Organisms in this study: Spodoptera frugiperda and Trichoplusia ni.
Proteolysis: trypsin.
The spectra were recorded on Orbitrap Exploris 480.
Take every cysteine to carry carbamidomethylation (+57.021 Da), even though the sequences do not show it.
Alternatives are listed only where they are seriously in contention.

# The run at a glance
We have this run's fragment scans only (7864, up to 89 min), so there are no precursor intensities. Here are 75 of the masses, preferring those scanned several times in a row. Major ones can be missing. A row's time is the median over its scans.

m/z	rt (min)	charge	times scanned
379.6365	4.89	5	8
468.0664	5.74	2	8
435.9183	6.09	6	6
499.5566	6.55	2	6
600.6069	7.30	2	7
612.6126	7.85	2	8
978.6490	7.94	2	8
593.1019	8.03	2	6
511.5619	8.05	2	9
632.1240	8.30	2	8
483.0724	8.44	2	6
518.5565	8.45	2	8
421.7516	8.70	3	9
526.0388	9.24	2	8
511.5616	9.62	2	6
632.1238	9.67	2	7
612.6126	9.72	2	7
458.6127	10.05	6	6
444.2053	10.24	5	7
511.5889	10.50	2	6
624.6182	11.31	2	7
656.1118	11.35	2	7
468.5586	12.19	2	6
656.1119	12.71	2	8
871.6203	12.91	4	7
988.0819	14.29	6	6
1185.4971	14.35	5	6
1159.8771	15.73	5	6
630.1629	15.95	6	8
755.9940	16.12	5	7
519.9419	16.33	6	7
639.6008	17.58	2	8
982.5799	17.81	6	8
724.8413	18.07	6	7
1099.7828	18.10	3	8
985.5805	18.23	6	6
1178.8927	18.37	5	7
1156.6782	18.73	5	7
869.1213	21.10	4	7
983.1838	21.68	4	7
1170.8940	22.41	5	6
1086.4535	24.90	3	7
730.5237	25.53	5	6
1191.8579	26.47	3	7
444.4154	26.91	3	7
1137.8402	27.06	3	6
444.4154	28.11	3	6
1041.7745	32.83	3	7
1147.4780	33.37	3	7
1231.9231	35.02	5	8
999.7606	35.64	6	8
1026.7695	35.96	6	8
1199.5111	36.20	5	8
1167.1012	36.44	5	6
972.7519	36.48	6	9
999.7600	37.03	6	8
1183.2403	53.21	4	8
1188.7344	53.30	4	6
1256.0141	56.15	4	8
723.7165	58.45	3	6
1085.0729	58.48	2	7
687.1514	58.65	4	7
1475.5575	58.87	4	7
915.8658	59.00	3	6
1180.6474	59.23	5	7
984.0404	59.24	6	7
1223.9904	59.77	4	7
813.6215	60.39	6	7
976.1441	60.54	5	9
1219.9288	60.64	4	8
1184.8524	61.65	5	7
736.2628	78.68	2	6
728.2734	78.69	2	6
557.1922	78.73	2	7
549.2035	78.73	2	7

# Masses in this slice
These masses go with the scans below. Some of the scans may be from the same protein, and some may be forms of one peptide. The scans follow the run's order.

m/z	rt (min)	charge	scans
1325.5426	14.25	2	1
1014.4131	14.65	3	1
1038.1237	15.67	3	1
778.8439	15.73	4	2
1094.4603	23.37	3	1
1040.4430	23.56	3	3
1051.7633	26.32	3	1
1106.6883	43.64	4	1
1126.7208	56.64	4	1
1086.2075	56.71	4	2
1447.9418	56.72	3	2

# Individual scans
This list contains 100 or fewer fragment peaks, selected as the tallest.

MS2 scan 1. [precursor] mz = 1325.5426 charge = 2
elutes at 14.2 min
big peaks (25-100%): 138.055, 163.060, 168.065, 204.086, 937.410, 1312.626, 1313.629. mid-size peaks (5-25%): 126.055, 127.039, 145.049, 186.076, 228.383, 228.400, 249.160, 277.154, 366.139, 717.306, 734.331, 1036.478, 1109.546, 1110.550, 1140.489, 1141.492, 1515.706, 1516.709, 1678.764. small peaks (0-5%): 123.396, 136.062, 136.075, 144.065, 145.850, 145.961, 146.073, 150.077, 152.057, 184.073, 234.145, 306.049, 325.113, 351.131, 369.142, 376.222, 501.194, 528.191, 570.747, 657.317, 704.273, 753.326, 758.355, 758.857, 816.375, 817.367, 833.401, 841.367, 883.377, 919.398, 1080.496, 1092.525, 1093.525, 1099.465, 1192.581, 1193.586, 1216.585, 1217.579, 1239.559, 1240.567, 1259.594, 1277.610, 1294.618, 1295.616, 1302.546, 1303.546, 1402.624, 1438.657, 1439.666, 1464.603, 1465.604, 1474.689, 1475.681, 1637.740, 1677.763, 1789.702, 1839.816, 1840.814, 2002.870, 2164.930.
ID: YIVPSSN(+1540.53)DSK
Probability correct: 90%
Close rivals: n/a
Fragment ions: 136.075 (immonium Y), 138.055 (HexNAc fragment), 144.065 (HexNAc fragment), 168.065 (HexNAc-2H2O), 186.076 (HexNAc-H2O), 204.086 (HexNAc), 234.145 (y2), 249.160 (a2), 277.154 (b2), 366.139 (HexHexNAc), 376.222 (b3), 501.194 (internal PSSND), 528.191 (Hex2HexNAc), 717.306 (y7-NH3), 734.331 (y7), 758.355 (Y2++), 816.375 (y8-NH3), 833.401 (y8), 1109.546 (Y0), 1110.550 (Y0 isotope), 1312.626 (Y1), 1313.629 (Y1 isotope), 1515.706 (Y2), 1516.709 (Y2 isotope), 1677.763 (Y3), 1678.764 (Y3 isotope), 1839.816 (Y4)

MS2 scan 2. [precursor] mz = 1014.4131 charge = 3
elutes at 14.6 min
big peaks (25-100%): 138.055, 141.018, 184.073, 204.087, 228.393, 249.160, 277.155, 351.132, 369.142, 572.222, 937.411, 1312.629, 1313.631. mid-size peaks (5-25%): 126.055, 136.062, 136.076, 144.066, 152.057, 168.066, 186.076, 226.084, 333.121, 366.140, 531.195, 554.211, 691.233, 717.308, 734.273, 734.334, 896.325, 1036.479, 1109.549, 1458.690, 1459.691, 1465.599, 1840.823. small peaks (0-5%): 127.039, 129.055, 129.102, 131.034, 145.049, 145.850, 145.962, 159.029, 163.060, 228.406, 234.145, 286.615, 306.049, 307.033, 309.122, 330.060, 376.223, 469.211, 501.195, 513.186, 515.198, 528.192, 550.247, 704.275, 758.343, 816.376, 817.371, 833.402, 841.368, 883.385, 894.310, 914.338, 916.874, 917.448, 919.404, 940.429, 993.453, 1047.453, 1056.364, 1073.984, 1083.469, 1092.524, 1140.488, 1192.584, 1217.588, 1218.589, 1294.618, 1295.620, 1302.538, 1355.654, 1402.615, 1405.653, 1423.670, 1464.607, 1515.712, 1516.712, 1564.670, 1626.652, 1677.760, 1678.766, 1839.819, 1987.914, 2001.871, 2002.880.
ID: YIVPSSN(+1930.69)DSK picked at isotope +1
Probability correct: 90%
Close rivals: n/a
Fragment ions: 129.102 (y1-H2O), 136.076 (immonium Y), 138.055 (HexNAc fragment), 144.066 (HexNAc fragment), 168.066 (HexNAc-2H2O), 186.076 (HexNAc-H2O), 204.087 (HexNAc), 234.145 (y2), 249.160 (a2), 277.155 (b2), 366.140 (HexHexNAc), 376.223 (b3), 501.195 (internal PSSND), 528.192 (Hex2HexNAc), 550.247 (y5), 717.308 (y7-NH3), 734.334 (y7), 816.376 (y8-NH3), 833.402 (y8), 1109.549 (Y0), 1312.629 (Y1), 1313.631 (Y1 isotope), 1458.690 (Y1+Fuc), 1459.691 (Y1+Fuc isotope), 1515.712 (Y2), 1516.712 (Y2 isotope), 1677.760 (Y3), 1678.766 (Y3 isotope), 1839.819 (Y4), 1840.823 (Y4 isotope), 2001.871 (Y5), 2002.880 (Y5 isotope)

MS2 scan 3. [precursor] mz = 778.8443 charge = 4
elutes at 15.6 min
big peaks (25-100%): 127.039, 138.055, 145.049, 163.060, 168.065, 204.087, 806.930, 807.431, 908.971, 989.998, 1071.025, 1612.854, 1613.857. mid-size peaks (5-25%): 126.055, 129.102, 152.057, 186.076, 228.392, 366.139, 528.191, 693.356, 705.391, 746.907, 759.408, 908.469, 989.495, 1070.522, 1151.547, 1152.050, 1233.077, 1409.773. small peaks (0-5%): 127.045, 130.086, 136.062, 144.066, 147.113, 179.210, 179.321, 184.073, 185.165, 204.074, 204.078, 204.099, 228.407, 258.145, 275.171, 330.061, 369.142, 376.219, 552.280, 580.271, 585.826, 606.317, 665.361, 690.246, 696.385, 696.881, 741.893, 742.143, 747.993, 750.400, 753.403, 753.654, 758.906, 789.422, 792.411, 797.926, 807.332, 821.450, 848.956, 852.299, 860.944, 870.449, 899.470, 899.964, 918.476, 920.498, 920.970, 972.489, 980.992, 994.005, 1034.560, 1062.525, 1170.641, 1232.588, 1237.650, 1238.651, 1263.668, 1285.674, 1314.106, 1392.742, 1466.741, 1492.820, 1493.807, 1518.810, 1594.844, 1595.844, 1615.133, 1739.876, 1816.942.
ID: VLDDHLKN(+1702.58)VTQK
Probability correct: 90%
Close rivals: n/a
Fragment ions: 129.102 (y1-H2O), 130.086 (y1-NH3), 138.055 (HexNAc fragment), 144.066 (HexNAc fragment), 147.113 (y1), 168.065 (HexNAc-2H2O), 185.165 (a2), 186.076 (HexNAc-H2O), 204.087 (HexNAc), 258.145 (y2-NH3), 275.171 (y2), 366.139 (HexHexNAc), 376.219 (y3), 528.191 (Hex2HexNAc), 552.280 (a5), 580.271 (b5), 665.361 (a6), 693.356 (b6), 705.391 (Y0++), 806.930 (Y1++), 807.431 (Y1++ isotope), 821.450 (b7), 908.469 (Y2++), 908.971 (Y2++ isotope), 989.495 (Y3++), 989.998 (Y3++ isotope), 1034.560 (b9), 1070.522 (Y4++), 1071.025 (Y4++ isotope), 1151.547 (Y5++), 1152.050 (Y5++ isotope), 1263.668 (b11), 1409.773 (Y0), 1612.854 (Y1), 1613.857 (Y1 isotope)

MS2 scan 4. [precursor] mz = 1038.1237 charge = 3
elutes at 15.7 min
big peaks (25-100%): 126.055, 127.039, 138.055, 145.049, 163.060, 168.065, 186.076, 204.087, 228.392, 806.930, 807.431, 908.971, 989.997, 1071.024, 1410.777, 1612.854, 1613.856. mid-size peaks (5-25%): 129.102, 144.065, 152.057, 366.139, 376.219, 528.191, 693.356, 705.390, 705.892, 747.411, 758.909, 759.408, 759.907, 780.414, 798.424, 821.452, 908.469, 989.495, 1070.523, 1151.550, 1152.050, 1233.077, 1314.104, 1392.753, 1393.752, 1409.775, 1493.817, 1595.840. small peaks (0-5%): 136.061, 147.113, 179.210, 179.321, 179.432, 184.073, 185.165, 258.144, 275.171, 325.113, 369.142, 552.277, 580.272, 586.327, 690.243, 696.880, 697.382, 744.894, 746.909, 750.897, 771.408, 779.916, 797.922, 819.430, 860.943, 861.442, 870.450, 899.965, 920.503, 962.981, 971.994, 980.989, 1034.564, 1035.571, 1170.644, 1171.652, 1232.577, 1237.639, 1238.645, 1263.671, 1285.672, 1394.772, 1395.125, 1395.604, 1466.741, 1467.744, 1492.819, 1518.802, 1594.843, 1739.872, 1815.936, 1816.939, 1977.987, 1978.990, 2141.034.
ID: VLDDHLKN(+1702.58)VTQK
Probability correct: 90%
Close rivals: n/a
Fragment ions: 129.102 (y1-H2O), 138.055 (HexNAc fragment), 144.065 (HexNAc fragment), 147.113 (y1), 168.065 (HexNAc-2H2O), 185.165 (a2), 186.076 (HexNAc-H2O), 204.087 (HexNAc), 258.144 (y2-NH3), 275.171 (y2), 366.139 (HexHexNAc), 376.219 (y3), 528.191 (Hex2HexNAc), 552.277 (a5), 580.272 (b5), 693.356 (b6), 705.390 (Y0++), 705.892 (Y0++ isotope), 806.930 (Y1++), 807.431 (Y1++ isotope), 821.452 (b7), 908.469 (Y2++), 908.971 (Y2++ isotope), 989.495 (Y3++), 1034.564 (b9), 1035.571 (b9 isotope), 1070.523 (Y4++), 1071.024 (Y4++ isotope), 1151.550 (Y5++), 1263.671 (b11), 1409.775 (Y0), 1410.777 (Y0 isotope), 1612.854 (Y1), 1613.856 (Y1 isotope), 1815.936 (Y2), 1816.939 (Y2 isotope), 1977.987 (Y3), 1978.990 (Y3 isotope)

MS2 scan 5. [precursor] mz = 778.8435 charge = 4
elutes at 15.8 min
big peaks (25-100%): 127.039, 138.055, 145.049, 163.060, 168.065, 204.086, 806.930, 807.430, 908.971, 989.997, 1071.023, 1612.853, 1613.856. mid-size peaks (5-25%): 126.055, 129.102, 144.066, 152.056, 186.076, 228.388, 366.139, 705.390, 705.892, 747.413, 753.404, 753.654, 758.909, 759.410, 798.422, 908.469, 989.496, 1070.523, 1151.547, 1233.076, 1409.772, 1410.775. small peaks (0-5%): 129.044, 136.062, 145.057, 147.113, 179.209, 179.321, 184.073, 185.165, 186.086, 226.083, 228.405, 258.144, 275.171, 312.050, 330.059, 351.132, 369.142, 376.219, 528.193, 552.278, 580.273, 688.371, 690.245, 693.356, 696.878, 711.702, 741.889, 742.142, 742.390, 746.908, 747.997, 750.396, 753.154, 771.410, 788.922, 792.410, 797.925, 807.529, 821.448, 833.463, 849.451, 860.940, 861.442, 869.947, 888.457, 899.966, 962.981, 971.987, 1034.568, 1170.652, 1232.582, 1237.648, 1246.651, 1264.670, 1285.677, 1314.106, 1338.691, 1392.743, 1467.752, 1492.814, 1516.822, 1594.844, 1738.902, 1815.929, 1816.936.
ID: VLDDHLKN(+1702.58)VTQK
Probability correct: 90%
Close rivals: n/a
Fragment ions: 129.102 (y1-H2O), 138.055 (HexNAc fragment), 144.066 (HexNAc fragment), 147.113 (y1), 168.065 (HexNAc-2H2O), 185.165 (a2), 186.076 (HexNAc-H2O), 204.086 (HexNAc), 258.144 (y2-NH3), 275.171 (y2), 366.139 (HexHexNAc), 376.219 (y3), 528.193 (Hex2HexNAc), 552.278 (a5), 580.273 (b5), 693.356 (b6), 705.390 (Y0++), 705.892 (Y0++ isotope), 806.930 (Y1++), 807.430 (Y1++ isotope), 821.448 (b7), 908.469 (Y2++), 908.971 (Y2++ isotope), 989.496 (Y3++), 989.997 (Y3++ isotope), 1034.568 (b9), 1070.523 (Y4++), 1071.023 (Y4++ isotope), 1151.547 (Y5++), 1246.651 (b11-NH3), 1409.772 (Y0), 1410.775 (Y0 isotope), 1612.853 (Y1), 1613.856 (Y1 isotope), 1815.929 (Y2), 1816.936 (Y2 isotope)

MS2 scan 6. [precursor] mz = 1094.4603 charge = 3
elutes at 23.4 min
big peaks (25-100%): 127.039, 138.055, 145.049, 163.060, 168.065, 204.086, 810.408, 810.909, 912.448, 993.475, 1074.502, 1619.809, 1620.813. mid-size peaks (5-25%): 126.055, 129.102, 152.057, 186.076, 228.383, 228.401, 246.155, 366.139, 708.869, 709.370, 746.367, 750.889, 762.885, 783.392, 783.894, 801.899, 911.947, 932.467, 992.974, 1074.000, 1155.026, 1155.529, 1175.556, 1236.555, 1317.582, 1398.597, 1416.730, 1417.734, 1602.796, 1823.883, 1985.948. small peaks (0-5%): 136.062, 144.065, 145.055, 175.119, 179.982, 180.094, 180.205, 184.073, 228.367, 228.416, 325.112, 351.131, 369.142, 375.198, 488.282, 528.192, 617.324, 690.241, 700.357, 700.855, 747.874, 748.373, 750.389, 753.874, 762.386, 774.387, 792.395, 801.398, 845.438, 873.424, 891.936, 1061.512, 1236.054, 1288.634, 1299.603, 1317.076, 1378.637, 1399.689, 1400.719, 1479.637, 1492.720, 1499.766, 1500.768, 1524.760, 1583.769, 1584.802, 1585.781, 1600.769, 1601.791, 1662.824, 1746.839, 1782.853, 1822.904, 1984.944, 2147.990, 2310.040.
ID: KIN(+1864.63)ESVEELEAR
Probability correct: 90%
Close rivals: n/a
Fragment ions: 138.055 (HexNAc fragment), 144.065 (HexNAc fragment), 168.065 (HexNAc-2H2O), 175.119 (y1), 186.076 (HexNAc-H2O), 204.086 (HexNAc), 246.155 (y2), 366.139 (HexHexNAc), 375.198 (y3), 488.282 (y4), 528.192 (Hex2HexNAc), 617.324 (y5), 708.869 (Y0++), 709.370 (Y0++ isotope), 746.367 (y6), 783.392 (b7-NH3), 810.408 (Y1++), 810.909 (Y1++ isotope), 845.438 (y7), 911.947 (Y2++), 912.448 (Y2++ isotope), 932.467 (y8), 992.974 (Y3++), 993.475 (Y3++ isotope), 1061.512 (y9), 1074.000 (Y4++), 1074.502 (Y4++ isotope), 1155.026 (Y5++), 1155.529 (Y5++ isotope), 1175.556 (y10), 1288.634 (y11), 1416.730 (Y0), 1417.734 (Y0 isotope), 1619.809 (Y1), 1620.813 (Y1 isotope), 1822.904 (Y2), 1984.944 (Y3), 1985.948 (Y3 isotope)

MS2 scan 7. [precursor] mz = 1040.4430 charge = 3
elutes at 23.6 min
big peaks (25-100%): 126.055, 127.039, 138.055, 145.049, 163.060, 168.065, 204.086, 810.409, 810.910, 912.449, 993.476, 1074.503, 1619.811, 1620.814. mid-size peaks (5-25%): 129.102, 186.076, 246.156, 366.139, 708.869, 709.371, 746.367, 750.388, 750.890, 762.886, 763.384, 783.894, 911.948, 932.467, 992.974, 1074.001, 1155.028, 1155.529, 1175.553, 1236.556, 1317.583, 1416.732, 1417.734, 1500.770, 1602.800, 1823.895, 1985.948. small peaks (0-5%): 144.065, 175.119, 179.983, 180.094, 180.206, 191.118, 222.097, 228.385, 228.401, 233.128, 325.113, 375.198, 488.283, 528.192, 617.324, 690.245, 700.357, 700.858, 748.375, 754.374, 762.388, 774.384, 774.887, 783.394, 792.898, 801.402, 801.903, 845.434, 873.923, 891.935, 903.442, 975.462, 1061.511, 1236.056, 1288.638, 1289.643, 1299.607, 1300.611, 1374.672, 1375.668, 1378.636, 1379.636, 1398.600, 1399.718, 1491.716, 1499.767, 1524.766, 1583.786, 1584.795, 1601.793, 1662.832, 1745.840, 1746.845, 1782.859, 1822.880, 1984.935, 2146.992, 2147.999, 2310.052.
ID: KIN(+1702.58)ESVEELEAR
Probability correct: 90%
Close rivals: n/a
Fragment ions: 138.055 (HexNAc fragment), 144.065 (HexNAc fragment), 168.065 (HexNAc-2H2O), 175.119 (y1), 186.076 (HexNAc-H2O), 204.086 (HexNAc), 246.156 (y2), 366.139 (HexHexNAc), 375.198 (y3), 488.283 (y4), 528.192 (Hex2HexNAc), 617.324 (y5), 708.869 (Y0++), 709.371 (Y0++ isotope), 746.367 (y6), 783.394 (b7-NH3), 810.409 (Y1++), 810.910 (Y1++ isotope), 845.434 (y7), 911.948 (Y2++), 912.449 (Y2++ isotope), 932.467 (y8), 992.974 (Y3++), 993.476 (Y3++ isotope), 1061.511 (y9), 1074.001 (Y4++), 1074.503 (Y4++ isotope), 1155.028 (Y5++), 1175.553 (y10), 1288.638 (y11), 1289.643 (y11 isotope), 1416.732 (Y0), 1417.734 (Y0 isotope), 1619.811 (Y1), 1620.814 (Y1 isotope), 1822.880 (Y2), 1823.895 (Y2 isotope), 1984.935 (Y3), 2146.992 (Y4), 2147.999 (Y4 isotope)

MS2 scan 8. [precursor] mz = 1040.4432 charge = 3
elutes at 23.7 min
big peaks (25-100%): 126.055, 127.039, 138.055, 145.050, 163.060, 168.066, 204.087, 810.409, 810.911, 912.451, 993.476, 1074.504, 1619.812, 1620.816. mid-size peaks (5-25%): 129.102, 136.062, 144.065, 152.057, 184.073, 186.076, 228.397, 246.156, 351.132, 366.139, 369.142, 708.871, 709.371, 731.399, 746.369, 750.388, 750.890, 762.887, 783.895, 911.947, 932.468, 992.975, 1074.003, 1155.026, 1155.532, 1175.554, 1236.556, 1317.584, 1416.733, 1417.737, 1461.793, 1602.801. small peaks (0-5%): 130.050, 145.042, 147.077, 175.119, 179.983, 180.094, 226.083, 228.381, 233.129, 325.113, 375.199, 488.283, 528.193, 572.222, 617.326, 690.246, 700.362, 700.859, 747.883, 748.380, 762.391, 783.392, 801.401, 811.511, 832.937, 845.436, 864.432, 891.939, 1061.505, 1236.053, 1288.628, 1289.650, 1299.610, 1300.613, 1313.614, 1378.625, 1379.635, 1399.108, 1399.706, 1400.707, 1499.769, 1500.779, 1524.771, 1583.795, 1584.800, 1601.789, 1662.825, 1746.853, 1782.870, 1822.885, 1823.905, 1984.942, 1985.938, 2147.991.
ID: KIN(+1702.58)ESVEELEAR
Probability correct: 90%
Close rivals: n/a
Fragment ions: 138.055 (HexNAc fragment), 144.065 (HexNAc fragment), 168.066 (HexNAc-2H2O), 175.119 (y1), 186.076 (HexNAc-H2O), 204.087 (HexNAc), 246.156 (y2), 366.139 (HexHexNAc), 375.199 (y3), 488.283 (y4), 528.193 (Hex2HexNAc), 617.326 (y5), 708.871 (Y0++), 709.371 (Y0++ isotope), 746.369 (y6), 783.392 (b7-NH3), 810.409 (Y1++), 810.911 (Y1++ isotope), 845.436 (y7), 911.947 (Y2++), 912.451 (Y2++ isotope), 932.468 (y8), 992.975 (Y3++), 1061.505 (y9), 1074.003 (Y4++), 1155.026 (Y5++), 1155.532 (Y5++ isotope), 1175.554 (y10), 1288.628 (y11), 1416.733 (Y0), 1417.737 (Y0 isotope), 1619.812 (Y1), 1620.816 (Y1 isotope), 1822.885 (Y2), 1984.942 (Y3), 1985.938 (Y3 isotope)

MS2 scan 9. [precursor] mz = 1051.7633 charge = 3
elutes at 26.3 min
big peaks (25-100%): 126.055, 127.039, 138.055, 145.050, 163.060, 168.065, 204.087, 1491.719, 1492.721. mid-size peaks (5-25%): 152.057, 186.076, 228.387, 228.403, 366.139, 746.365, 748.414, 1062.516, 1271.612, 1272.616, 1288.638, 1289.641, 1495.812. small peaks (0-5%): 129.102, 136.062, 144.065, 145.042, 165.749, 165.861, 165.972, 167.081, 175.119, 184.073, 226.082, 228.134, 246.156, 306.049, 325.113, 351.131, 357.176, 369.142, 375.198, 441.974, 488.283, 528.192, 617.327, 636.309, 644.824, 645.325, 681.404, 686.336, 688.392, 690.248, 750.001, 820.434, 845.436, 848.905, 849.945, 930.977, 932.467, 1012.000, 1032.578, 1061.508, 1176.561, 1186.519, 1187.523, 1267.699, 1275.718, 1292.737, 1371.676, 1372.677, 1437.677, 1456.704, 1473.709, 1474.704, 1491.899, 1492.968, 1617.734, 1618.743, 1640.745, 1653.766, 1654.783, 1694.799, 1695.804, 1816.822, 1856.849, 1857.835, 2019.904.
ID: IN(+1864.63)ESVEELEAR
Probability correct: 90%
Close rivals: n/a
Fragment ions: 138.055 (HexNAc fragment), 144.065 (HexNAc fragment), 168.065 (HexNAc-2H2O), 175.119 (y1), 186.076 (HexNAc-H2O), 204.087 (HexNAc), 228.134 (b2), 246.156 (y2), 357.176 (b3), 366.139 (HexHexNAc), 375.198 (y3), 488.283 (y4), 528.192 (Hex2HexNAc), 617.327 (y5), 644.824 (Y0++), 746.365 (y6), 845.436 (y7), 932.467 (y8), 1061.508 (y9), 1062.516 (y9 isotope), 1288.638 (Y0), 1289.641 (Y0 isotope), 1491.719 (Y1), 1492.721 (Y1 isotope), 1694.799 (Y2), 1695.804 (Y2 isotope), 1856.849 (Y3)

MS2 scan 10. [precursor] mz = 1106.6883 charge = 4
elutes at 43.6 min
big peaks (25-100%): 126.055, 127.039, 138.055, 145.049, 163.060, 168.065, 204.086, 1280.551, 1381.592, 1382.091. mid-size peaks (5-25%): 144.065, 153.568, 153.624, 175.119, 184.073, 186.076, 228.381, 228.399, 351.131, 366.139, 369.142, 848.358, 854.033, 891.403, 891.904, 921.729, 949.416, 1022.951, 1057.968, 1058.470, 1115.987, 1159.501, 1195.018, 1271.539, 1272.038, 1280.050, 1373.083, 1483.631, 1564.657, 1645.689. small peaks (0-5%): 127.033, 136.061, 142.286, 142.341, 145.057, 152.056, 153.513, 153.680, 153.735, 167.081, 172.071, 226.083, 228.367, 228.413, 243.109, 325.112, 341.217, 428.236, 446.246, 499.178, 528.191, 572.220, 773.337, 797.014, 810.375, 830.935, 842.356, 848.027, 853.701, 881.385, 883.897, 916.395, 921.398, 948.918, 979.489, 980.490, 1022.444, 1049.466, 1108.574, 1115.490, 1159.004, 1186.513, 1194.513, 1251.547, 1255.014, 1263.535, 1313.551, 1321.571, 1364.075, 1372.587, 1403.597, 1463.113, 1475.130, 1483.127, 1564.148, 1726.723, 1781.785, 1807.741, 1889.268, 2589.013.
ID: GN(+1864.63)ASDAFDYQNHMEFSAIDRDR
Probability correct: 90%
Close rivals: n/a
Fragment ions: 138.055 (HexNAc fragment), 144.065 (HexNAc fragment), 168.065 (HexNAc-2H2O), 172.071 (b2), 175.119 (y1), 186.076 (HexNAc-H2O), 204.086 (HexNAc), 226.083 (b3-NH3), 243.109 (b3), 366.139 (HexHexNAc), 428.236 (y3-H2O), 446.246 (y3), 499.178 (b6-NH3), 528.191 (Hex2HexNAc), 853.701 (Y0+++), 854.033 (Y0+++ isotope), 891.403 (y14++), 891.904 (y14++ isotope), 921.398 (Y1+++), 921.729 (Y1+++ isotope), 948.918 (y15++), 979.489 (y8), 980.490 (y8 isotope), 1022.444 (y16++), 1022.951 (y16++ isotope), 1049.466 (y17-NH3++), 1057.968 (y17++), 1058.470 (y17++ isotope), 1115.490 (y18++), 1115.987 (y18++ isotope), 1159.004 (y19++), 1159.501 (y19++ isotope), 1194.513 (y20++), 1195.018 (y20++ isotope), 1251.547 (y21++), 1280.050 (Y0++), 1280.551 (Y0++ isotope), 1381.592 (Y1++), 1382.091 (Y1++ isotope), 1483.127 (Y2++), 1483.631 (Y2++ isotope), 1564.148 (Y3++), 1781.785 (y14)

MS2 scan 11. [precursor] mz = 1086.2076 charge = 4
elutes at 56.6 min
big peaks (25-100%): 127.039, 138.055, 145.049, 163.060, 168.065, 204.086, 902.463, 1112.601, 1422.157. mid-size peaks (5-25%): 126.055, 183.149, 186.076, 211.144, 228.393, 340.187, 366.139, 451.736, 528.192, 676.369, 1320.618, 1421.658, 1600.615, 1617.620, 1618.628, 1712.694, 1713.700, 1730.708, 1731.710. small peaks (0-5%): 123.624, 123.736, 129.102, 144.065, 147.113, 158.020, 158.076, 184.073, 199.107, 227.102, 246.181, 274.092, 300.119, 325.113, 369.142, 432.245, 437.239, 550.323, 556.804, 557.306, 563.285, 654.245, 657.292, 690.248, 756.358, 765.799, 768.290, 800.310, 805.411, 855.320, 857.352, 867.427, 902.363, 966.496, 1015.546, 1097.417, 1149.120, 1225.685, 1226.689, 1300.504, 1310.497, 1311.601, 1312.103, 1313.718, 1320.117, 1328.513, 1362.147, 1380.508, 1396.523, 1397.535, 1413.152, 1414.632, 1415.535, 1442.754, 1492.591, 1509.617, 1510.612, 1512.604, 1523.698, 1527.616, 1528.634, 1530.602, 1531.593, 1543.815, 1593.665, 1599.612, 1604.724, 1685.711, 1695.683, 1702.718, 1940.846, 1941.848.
ID: SEANHDNSN(+1702.58)QTESIPLPELMGEVK
Probability correct: 90%
Close rivals: n/a
Fragment ions: 129.102 (y1-H2O), 138.055 (HexNAc fragment), 144.065 (HexNAc fragment), 147.113 (y1), 168.065 (HexNAc-2H2O), 183.149 (internal IP-CO), 186.076 (HexNAc-H2O), 199.107 (internal PE-CO), 204.086 (HexNAc), 211.144 (internal IP), 227.102 (internal PE), 246.181 (y2), 340.187 (internal LPE), 366.139 (HexHexNAc), 432.245 (y4), 437.239 (internal PLPE), 451.736 (y8++), 528.192 (Hex2HexNAc), 550.323 (internal PLPEL), 556.804 (y10++), 557.306 (y10++ isotope), 563.285 (y5), 654.245 (b6), 657.292 (internal PELMGE), 676.369 (y6), 768.290 (b7), 805.411 (y7), 855.320 (b8), 902.463 (y8), 1015.546 (y9), 1097.417 (b10), 1112.601 (y10), 1225.685 (y11), 1226.689 (y11 isotope), 1310.497 (b12-NH3), 1320.117 (Y0++), 1320.618 (Y0++ isotope), 1396.523 (b13-H2O), 1421.658 (Y1++), 1422.157 (Y1++ isotope), 1509.617 (b14-H2O), 1510.612 (b14-NH3), 1527.616 (b14)

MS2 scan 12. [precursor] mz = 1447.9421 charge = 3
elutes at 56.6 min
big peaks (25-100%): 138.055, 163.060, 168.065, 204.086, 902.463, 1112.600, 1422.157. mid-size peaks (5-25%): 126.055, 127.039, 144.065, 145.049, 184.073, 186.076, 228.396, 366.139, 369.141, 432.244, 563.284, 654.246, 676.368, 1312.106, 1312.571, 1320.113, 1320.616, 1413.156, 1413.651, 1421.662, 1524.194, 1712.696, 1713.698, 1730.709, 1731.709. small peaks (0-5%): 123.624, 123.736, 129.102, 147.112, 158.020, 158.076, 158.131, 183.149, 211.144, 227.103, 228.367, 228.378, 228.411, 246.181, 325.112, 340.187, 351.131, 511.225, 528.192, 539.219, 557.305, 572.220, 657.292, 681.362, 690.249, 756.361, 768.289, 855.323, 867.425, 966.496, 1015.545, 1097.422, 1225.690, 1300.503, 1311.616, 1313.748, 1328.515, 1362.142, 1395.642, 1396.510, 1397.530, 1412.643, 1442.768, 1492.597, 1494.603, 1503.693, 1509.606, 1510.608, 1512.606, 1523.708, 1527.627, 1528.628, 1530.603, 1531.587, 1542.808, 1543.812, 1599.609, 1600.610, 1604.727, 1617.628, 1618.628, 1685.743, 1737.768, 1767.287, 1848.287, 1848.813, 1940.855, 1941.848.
ID: SEANHDNSN(+1702.58)QTESIPLPELMGEVK
Probability correct: 90%
Close rivals: n/a
Fragment ions: 129.102 (y1-H2O), 138.055 (HexNAc fragment), 144.065 (HexNAc fragment), 147.112 (y1), 168.065 (HexNAc-2H2O), 183.149 (internal IP-CO), 186.076 (HexNAc-H2O), 204.086 (HexNAc), 211.144 (internal IP), 227.103 (internal PE), 246.181 (y2), 340.187 (internal LPE), 366.139 (HexHexNAc), 432.244 (y4), 511.225 (a5), 528.192 (Hex2HexNAc), 539.219 (b5), 563.284 (y5), 654.246 (b6), 657.292 (internal PELMGE), 676.368 (y6), 681.362 (internal PLPELM), 768.289 (b7), 855.323 (b8), 902.463 (y8), 1015.545 (y9), 1097.422 (b10), 1112.600 (y10), 1225.690 (y11), 1320.113 (Y0++), 1320.616 (Y0++ isotope), 1421.662 (Y1++), 1509.606 (b14-H2O), 1510.608 (b14-NH3), 1527.627 (b14), 1528.628 (b14 isotope), 1542.808 (y14), 1543.812 (y14 isotope), 1737.768 (b16)

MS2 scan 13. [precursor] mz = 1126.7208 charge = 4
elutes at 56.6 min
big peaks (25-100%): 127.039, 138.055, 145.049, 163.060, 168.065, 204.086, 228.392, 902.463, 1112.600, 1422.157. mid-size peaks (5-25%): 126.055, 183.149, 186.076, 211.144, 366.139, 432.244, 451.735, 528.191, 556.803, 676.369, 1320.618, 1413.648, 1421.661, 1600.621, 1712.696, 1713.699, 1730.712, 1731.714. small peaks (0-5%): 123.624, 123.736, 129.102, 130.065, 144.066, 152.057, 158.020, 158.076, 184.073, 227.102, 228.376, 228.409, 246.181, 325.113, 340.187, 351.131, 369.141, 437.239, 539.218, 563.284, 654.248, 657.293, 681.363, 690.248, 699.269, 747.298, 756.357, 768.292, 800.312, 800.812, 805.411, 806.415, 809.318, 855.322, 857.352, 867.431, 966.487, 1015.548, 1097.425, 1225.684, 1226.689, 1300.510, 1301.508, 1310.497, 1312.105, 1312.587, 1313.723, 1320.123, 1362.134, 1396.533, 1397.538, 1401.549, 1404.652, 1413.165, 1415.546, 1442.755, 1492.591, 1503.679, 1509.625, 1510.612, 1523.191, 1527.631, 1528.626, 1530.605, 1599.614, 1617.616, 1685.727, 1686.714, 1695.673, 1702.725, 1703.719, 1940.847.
ID: SEANHDNSN(+1864.63)QTESIPLPELMGEVK
Probability correct: 90%
Close rivals: n/a
Fragment ions: 129.102 (y1-H2O), 138.055 (HexNAc fragment), 144.066 (HexNAc fragment), 168.065 (HexNAc-2H2O), 183.149 (internal IP-CO), 186.076 (HexNAc-H2O), 204.086 (HexNAc), 211.144 (internal IP), 227.102 (internal PE), 246.181 (y2), 340.187 (internal LPE), 366.139 (HexHexNAc), 432.244 (y4), 437.239 (internal PLPE), 451.735 (y8++), 528.191 (Hex2HexNAc), 539.218 (b5), 556.803 (y10++), 563.284 (y5), 654.248 (b6), 657.293 (internal PELMGE), 676.369 (y6), 681.363 (internal PLPELM), 699.269 (b13-NH3++), 768.292 (b7), 805.411 (y7), 806.415 (y7 isotope), 855.322 (b8), 902.463 (y8), 1015.548 (y9), 1097.425 (b10), 1112.600 (y10), 1225.684 (y11), 1226.689 (y11 isotope), 1310.497 (b12-NH3), 1320.123 (Y0++), 1396.533 (b13-H2O), 1397.538 (b13-H2O isotope), 1421.661 (Y1++), 1509.625 (b14-H2O), 1510.612 (b14-NH3), 1523.191 (Y2++), 1527.631 (b14), 1528.626 (b14 isotope)

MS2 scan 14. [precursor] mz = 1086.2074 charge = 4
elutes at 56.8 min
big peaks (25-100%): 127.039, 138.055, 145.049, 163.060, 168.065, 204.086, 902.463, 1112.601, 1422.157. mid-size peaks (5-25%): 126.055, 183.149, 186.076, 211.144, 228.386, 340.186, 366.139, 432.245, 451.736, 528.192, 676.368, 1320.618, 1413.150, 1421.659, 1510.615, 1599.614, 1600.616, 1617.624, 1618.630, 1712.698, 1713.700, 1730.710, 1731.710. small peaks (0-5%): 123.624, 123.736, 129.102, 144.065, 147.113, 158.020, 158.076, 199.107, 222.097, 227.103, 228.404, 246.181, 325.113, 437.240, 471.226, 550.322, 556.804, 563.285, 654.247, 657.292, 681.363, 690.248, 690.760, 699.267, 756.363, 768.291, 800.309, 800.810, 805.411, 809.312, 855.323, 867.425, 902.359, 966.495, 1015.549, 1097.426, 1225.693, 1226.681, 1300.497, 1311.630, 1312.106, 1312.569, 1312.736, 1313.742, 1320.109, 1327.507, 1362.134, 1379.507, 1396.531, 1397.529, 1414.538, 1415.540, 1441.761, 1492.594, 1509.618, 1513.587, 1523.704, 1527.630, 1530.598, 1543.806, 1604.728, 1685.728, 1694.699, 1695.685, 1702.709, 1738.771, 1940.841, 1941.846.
ID: SEANHDNSN(+1702.58)QTESIPLPELMGEVK
Probability correct: 90%
Close rivals: n/a
Fragment ions: 129.102 (y1-H2O), 138.055 (HexNAc fragment), 144.065 (HexNAc fragment), 147.113 (y1), 168.065 (HexNAc-2H2O), 183.149 (internal IP-CO), 186.076 (HexNAc-H2O), 199.107 (internal PE-CO), 204.086 (HexNAc), 211.144 (internal IP), 227.103 (internal PE), 246.181 (y2), 340.186 (internal LPE), 366.139 (HexHexNAc), 432.245 (y4), 437.240 (internal PLPE), 451.736 (y8++), 471.226 (internal PELM), 528.192 (Hex2HexNAc), 550.322 (internal PLPEL), 556.804 (y10++), 563.285 (y5), 654.247 (b6), 657.292 (internal PELMGE), 676.368 (y6), 681.363 (internal PLPELM), 699.267 (b13-NH3++), 768.291 (b7), 805.411 (y7), 855.323 (b8), 902.463 (y8), 1015.549 (y9), 1097.426 (b10), 1112.601 (y10), 1225.693 (y11), 1320.109 (Y0++), 1327.507 (b12), 1396.531 (b13-H2O), 1397.529 (b13-NH3), 1414.538 (b13), 1415.540 (b13 isotope), 1421.659 (Y1++), 1422.157 (Y1++ isotope), 1441.761 (y13), 1509.618 (b14-H2O), 1510.615 (b14-NH3), 1527.630 (b14)

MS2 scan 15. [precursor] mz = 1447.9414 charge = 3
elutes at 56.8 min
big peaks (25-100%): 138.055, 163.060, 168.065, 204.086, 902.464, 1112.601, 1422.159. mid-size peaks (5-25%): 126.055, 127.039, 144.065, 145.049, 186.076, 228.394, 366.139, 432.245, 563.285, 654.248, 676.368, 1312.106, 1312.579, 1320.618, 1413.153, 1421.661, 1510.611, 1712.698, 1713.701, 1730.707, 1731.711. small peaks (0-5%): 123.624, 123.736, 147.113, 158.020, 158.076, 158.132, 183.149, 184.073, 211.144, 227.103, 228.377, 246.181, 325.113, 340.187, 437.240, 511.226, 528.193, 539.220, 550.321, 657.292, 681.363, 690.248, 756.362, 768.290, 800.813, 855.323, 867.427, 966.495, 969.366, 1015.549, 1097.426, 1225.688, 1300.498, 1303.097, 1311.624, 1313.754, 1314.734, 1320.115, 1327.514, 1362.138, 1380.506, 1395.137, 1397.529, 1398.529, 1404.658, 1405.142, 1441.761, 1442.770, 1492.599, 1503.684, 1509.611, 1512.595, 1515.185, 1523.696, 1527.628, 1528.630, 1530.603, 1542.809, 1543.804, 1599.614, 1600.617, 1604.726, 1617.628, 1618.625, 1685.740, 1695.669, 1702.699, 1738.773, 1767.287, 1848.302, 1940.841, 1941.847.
ID: SEANHDNSN(+1702.58)QTESIPLPELMGEVK
Probability correct: 90%
Close rivals: n/a
Fragment ions: 138.055 (HexNAc fragment), 144.065 (HexNAc fragment), 147.113 (y1), 168.065 (HexNAc-2H2O), 183.149 (internal IP-CO), 186.076 (HexNAc-H2O), 204.086 (HexNAc), 211.144 (internal IP), 227.103 (internal PE), 246.181 (y2), 340.187 (internal LPE), 366.139 (HexHexNAc), 432.245 (y4), 437.240 (internal PLPE), 511.226 (a5), 528.193 (Hex2HexNAc), 539.220 (b5), 550.321 (internal PLPEL), 563.285 (y5), 654.248 (b6), 657.292 (internal PELMGE), 676.368 (y6), 681.363 (internal PLPELM), 768.290 (b7), 855.323 (b8), 902.464 (y8), 969.366 (b9), 1015.549 (y9), 1097.426 (b10), 1112.601 (y10), 1225.688 (y11), 1320.115 (Y0++), 1327.514 (b12), 1397.529 (b13-NH3), 1398.529 (b13-NH3 isotope), 1421.661 (Y1++), 1422.159 (Y1++ isotope), 1441.761 (y13), 1442.770 (y13 isotope), 1509.611 (b14-H2O), 1510.611 (b14-NH3), 1527.628 (b14), 1528.630 (b14 isotope), 1542.809 (y14), 1543.804 (y14 isotope)

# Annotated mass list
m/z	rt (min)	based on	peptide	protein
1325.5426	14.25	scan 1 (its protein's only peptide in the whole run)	YIVPSSN(+1540.53)DSK	Osteopetrosis-associated transmembrane protein 1 (A0A9R0ET00) (rests on one peptide)
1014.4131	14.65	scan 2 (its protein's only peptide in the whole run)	YIVPSSN(+1930.69)DSK picked at isotope +1	Osteopetrosis-associated transmembrane protein 1 (A0A9R0ET00) (rests on one peptide)
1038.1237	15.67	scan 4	VLDDHLKN(+1702.58)VTQK	Protein scabrous (A0A9R0CZ95)
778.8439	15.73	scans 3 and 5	VLDDHLKN(+1702.58)VTQK	Protein scabrous (A0A9R0CZ95)
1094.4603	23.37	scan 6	KIN(+1864.63)ESVEELEAR	Protein scabrous (A0A9R0CZ95)
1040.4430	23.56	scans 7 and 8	KIN(+1702.58)ESVEELEAR	Protein scabrous (A0A9R0CZ95)
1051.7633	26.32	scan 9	IN(+1864.63)ESVEELEAR	Protein scabrous (A0A9R0CZ95)
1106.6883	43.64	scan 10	GN(+1864.63)ASDAFDYQNHMEFSAIDRDR	Protein scabrous (A0A9R0CZ95)
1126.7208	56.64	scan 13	SEANHDNSN(+1864.63)QTESIPLPELMGEVK	Protein scabrous (A0A9R0CZ95)
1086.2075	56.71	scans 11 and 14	SEANHDNSN(+1702.58)QTESIPLPELMGEVK	Protein scabrous (A0A9R0CZ95)
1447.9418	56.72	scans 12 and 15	SEANHDNSN(+1702.58)QTESIPLPELMGEVK	Protein scabrous (A0A9R0CZ95)

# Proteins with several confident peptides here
- Scans 3, 4, 5, 6, 7, 8, 9, 10, 11, 12, 13, 14 and 15: 5 peptides of Protein scabrous (LOC118265668, A0A9R0CZ95). These scans cover residues 264-275, 362-373, 388-411 and 544-565 of its 625 residues.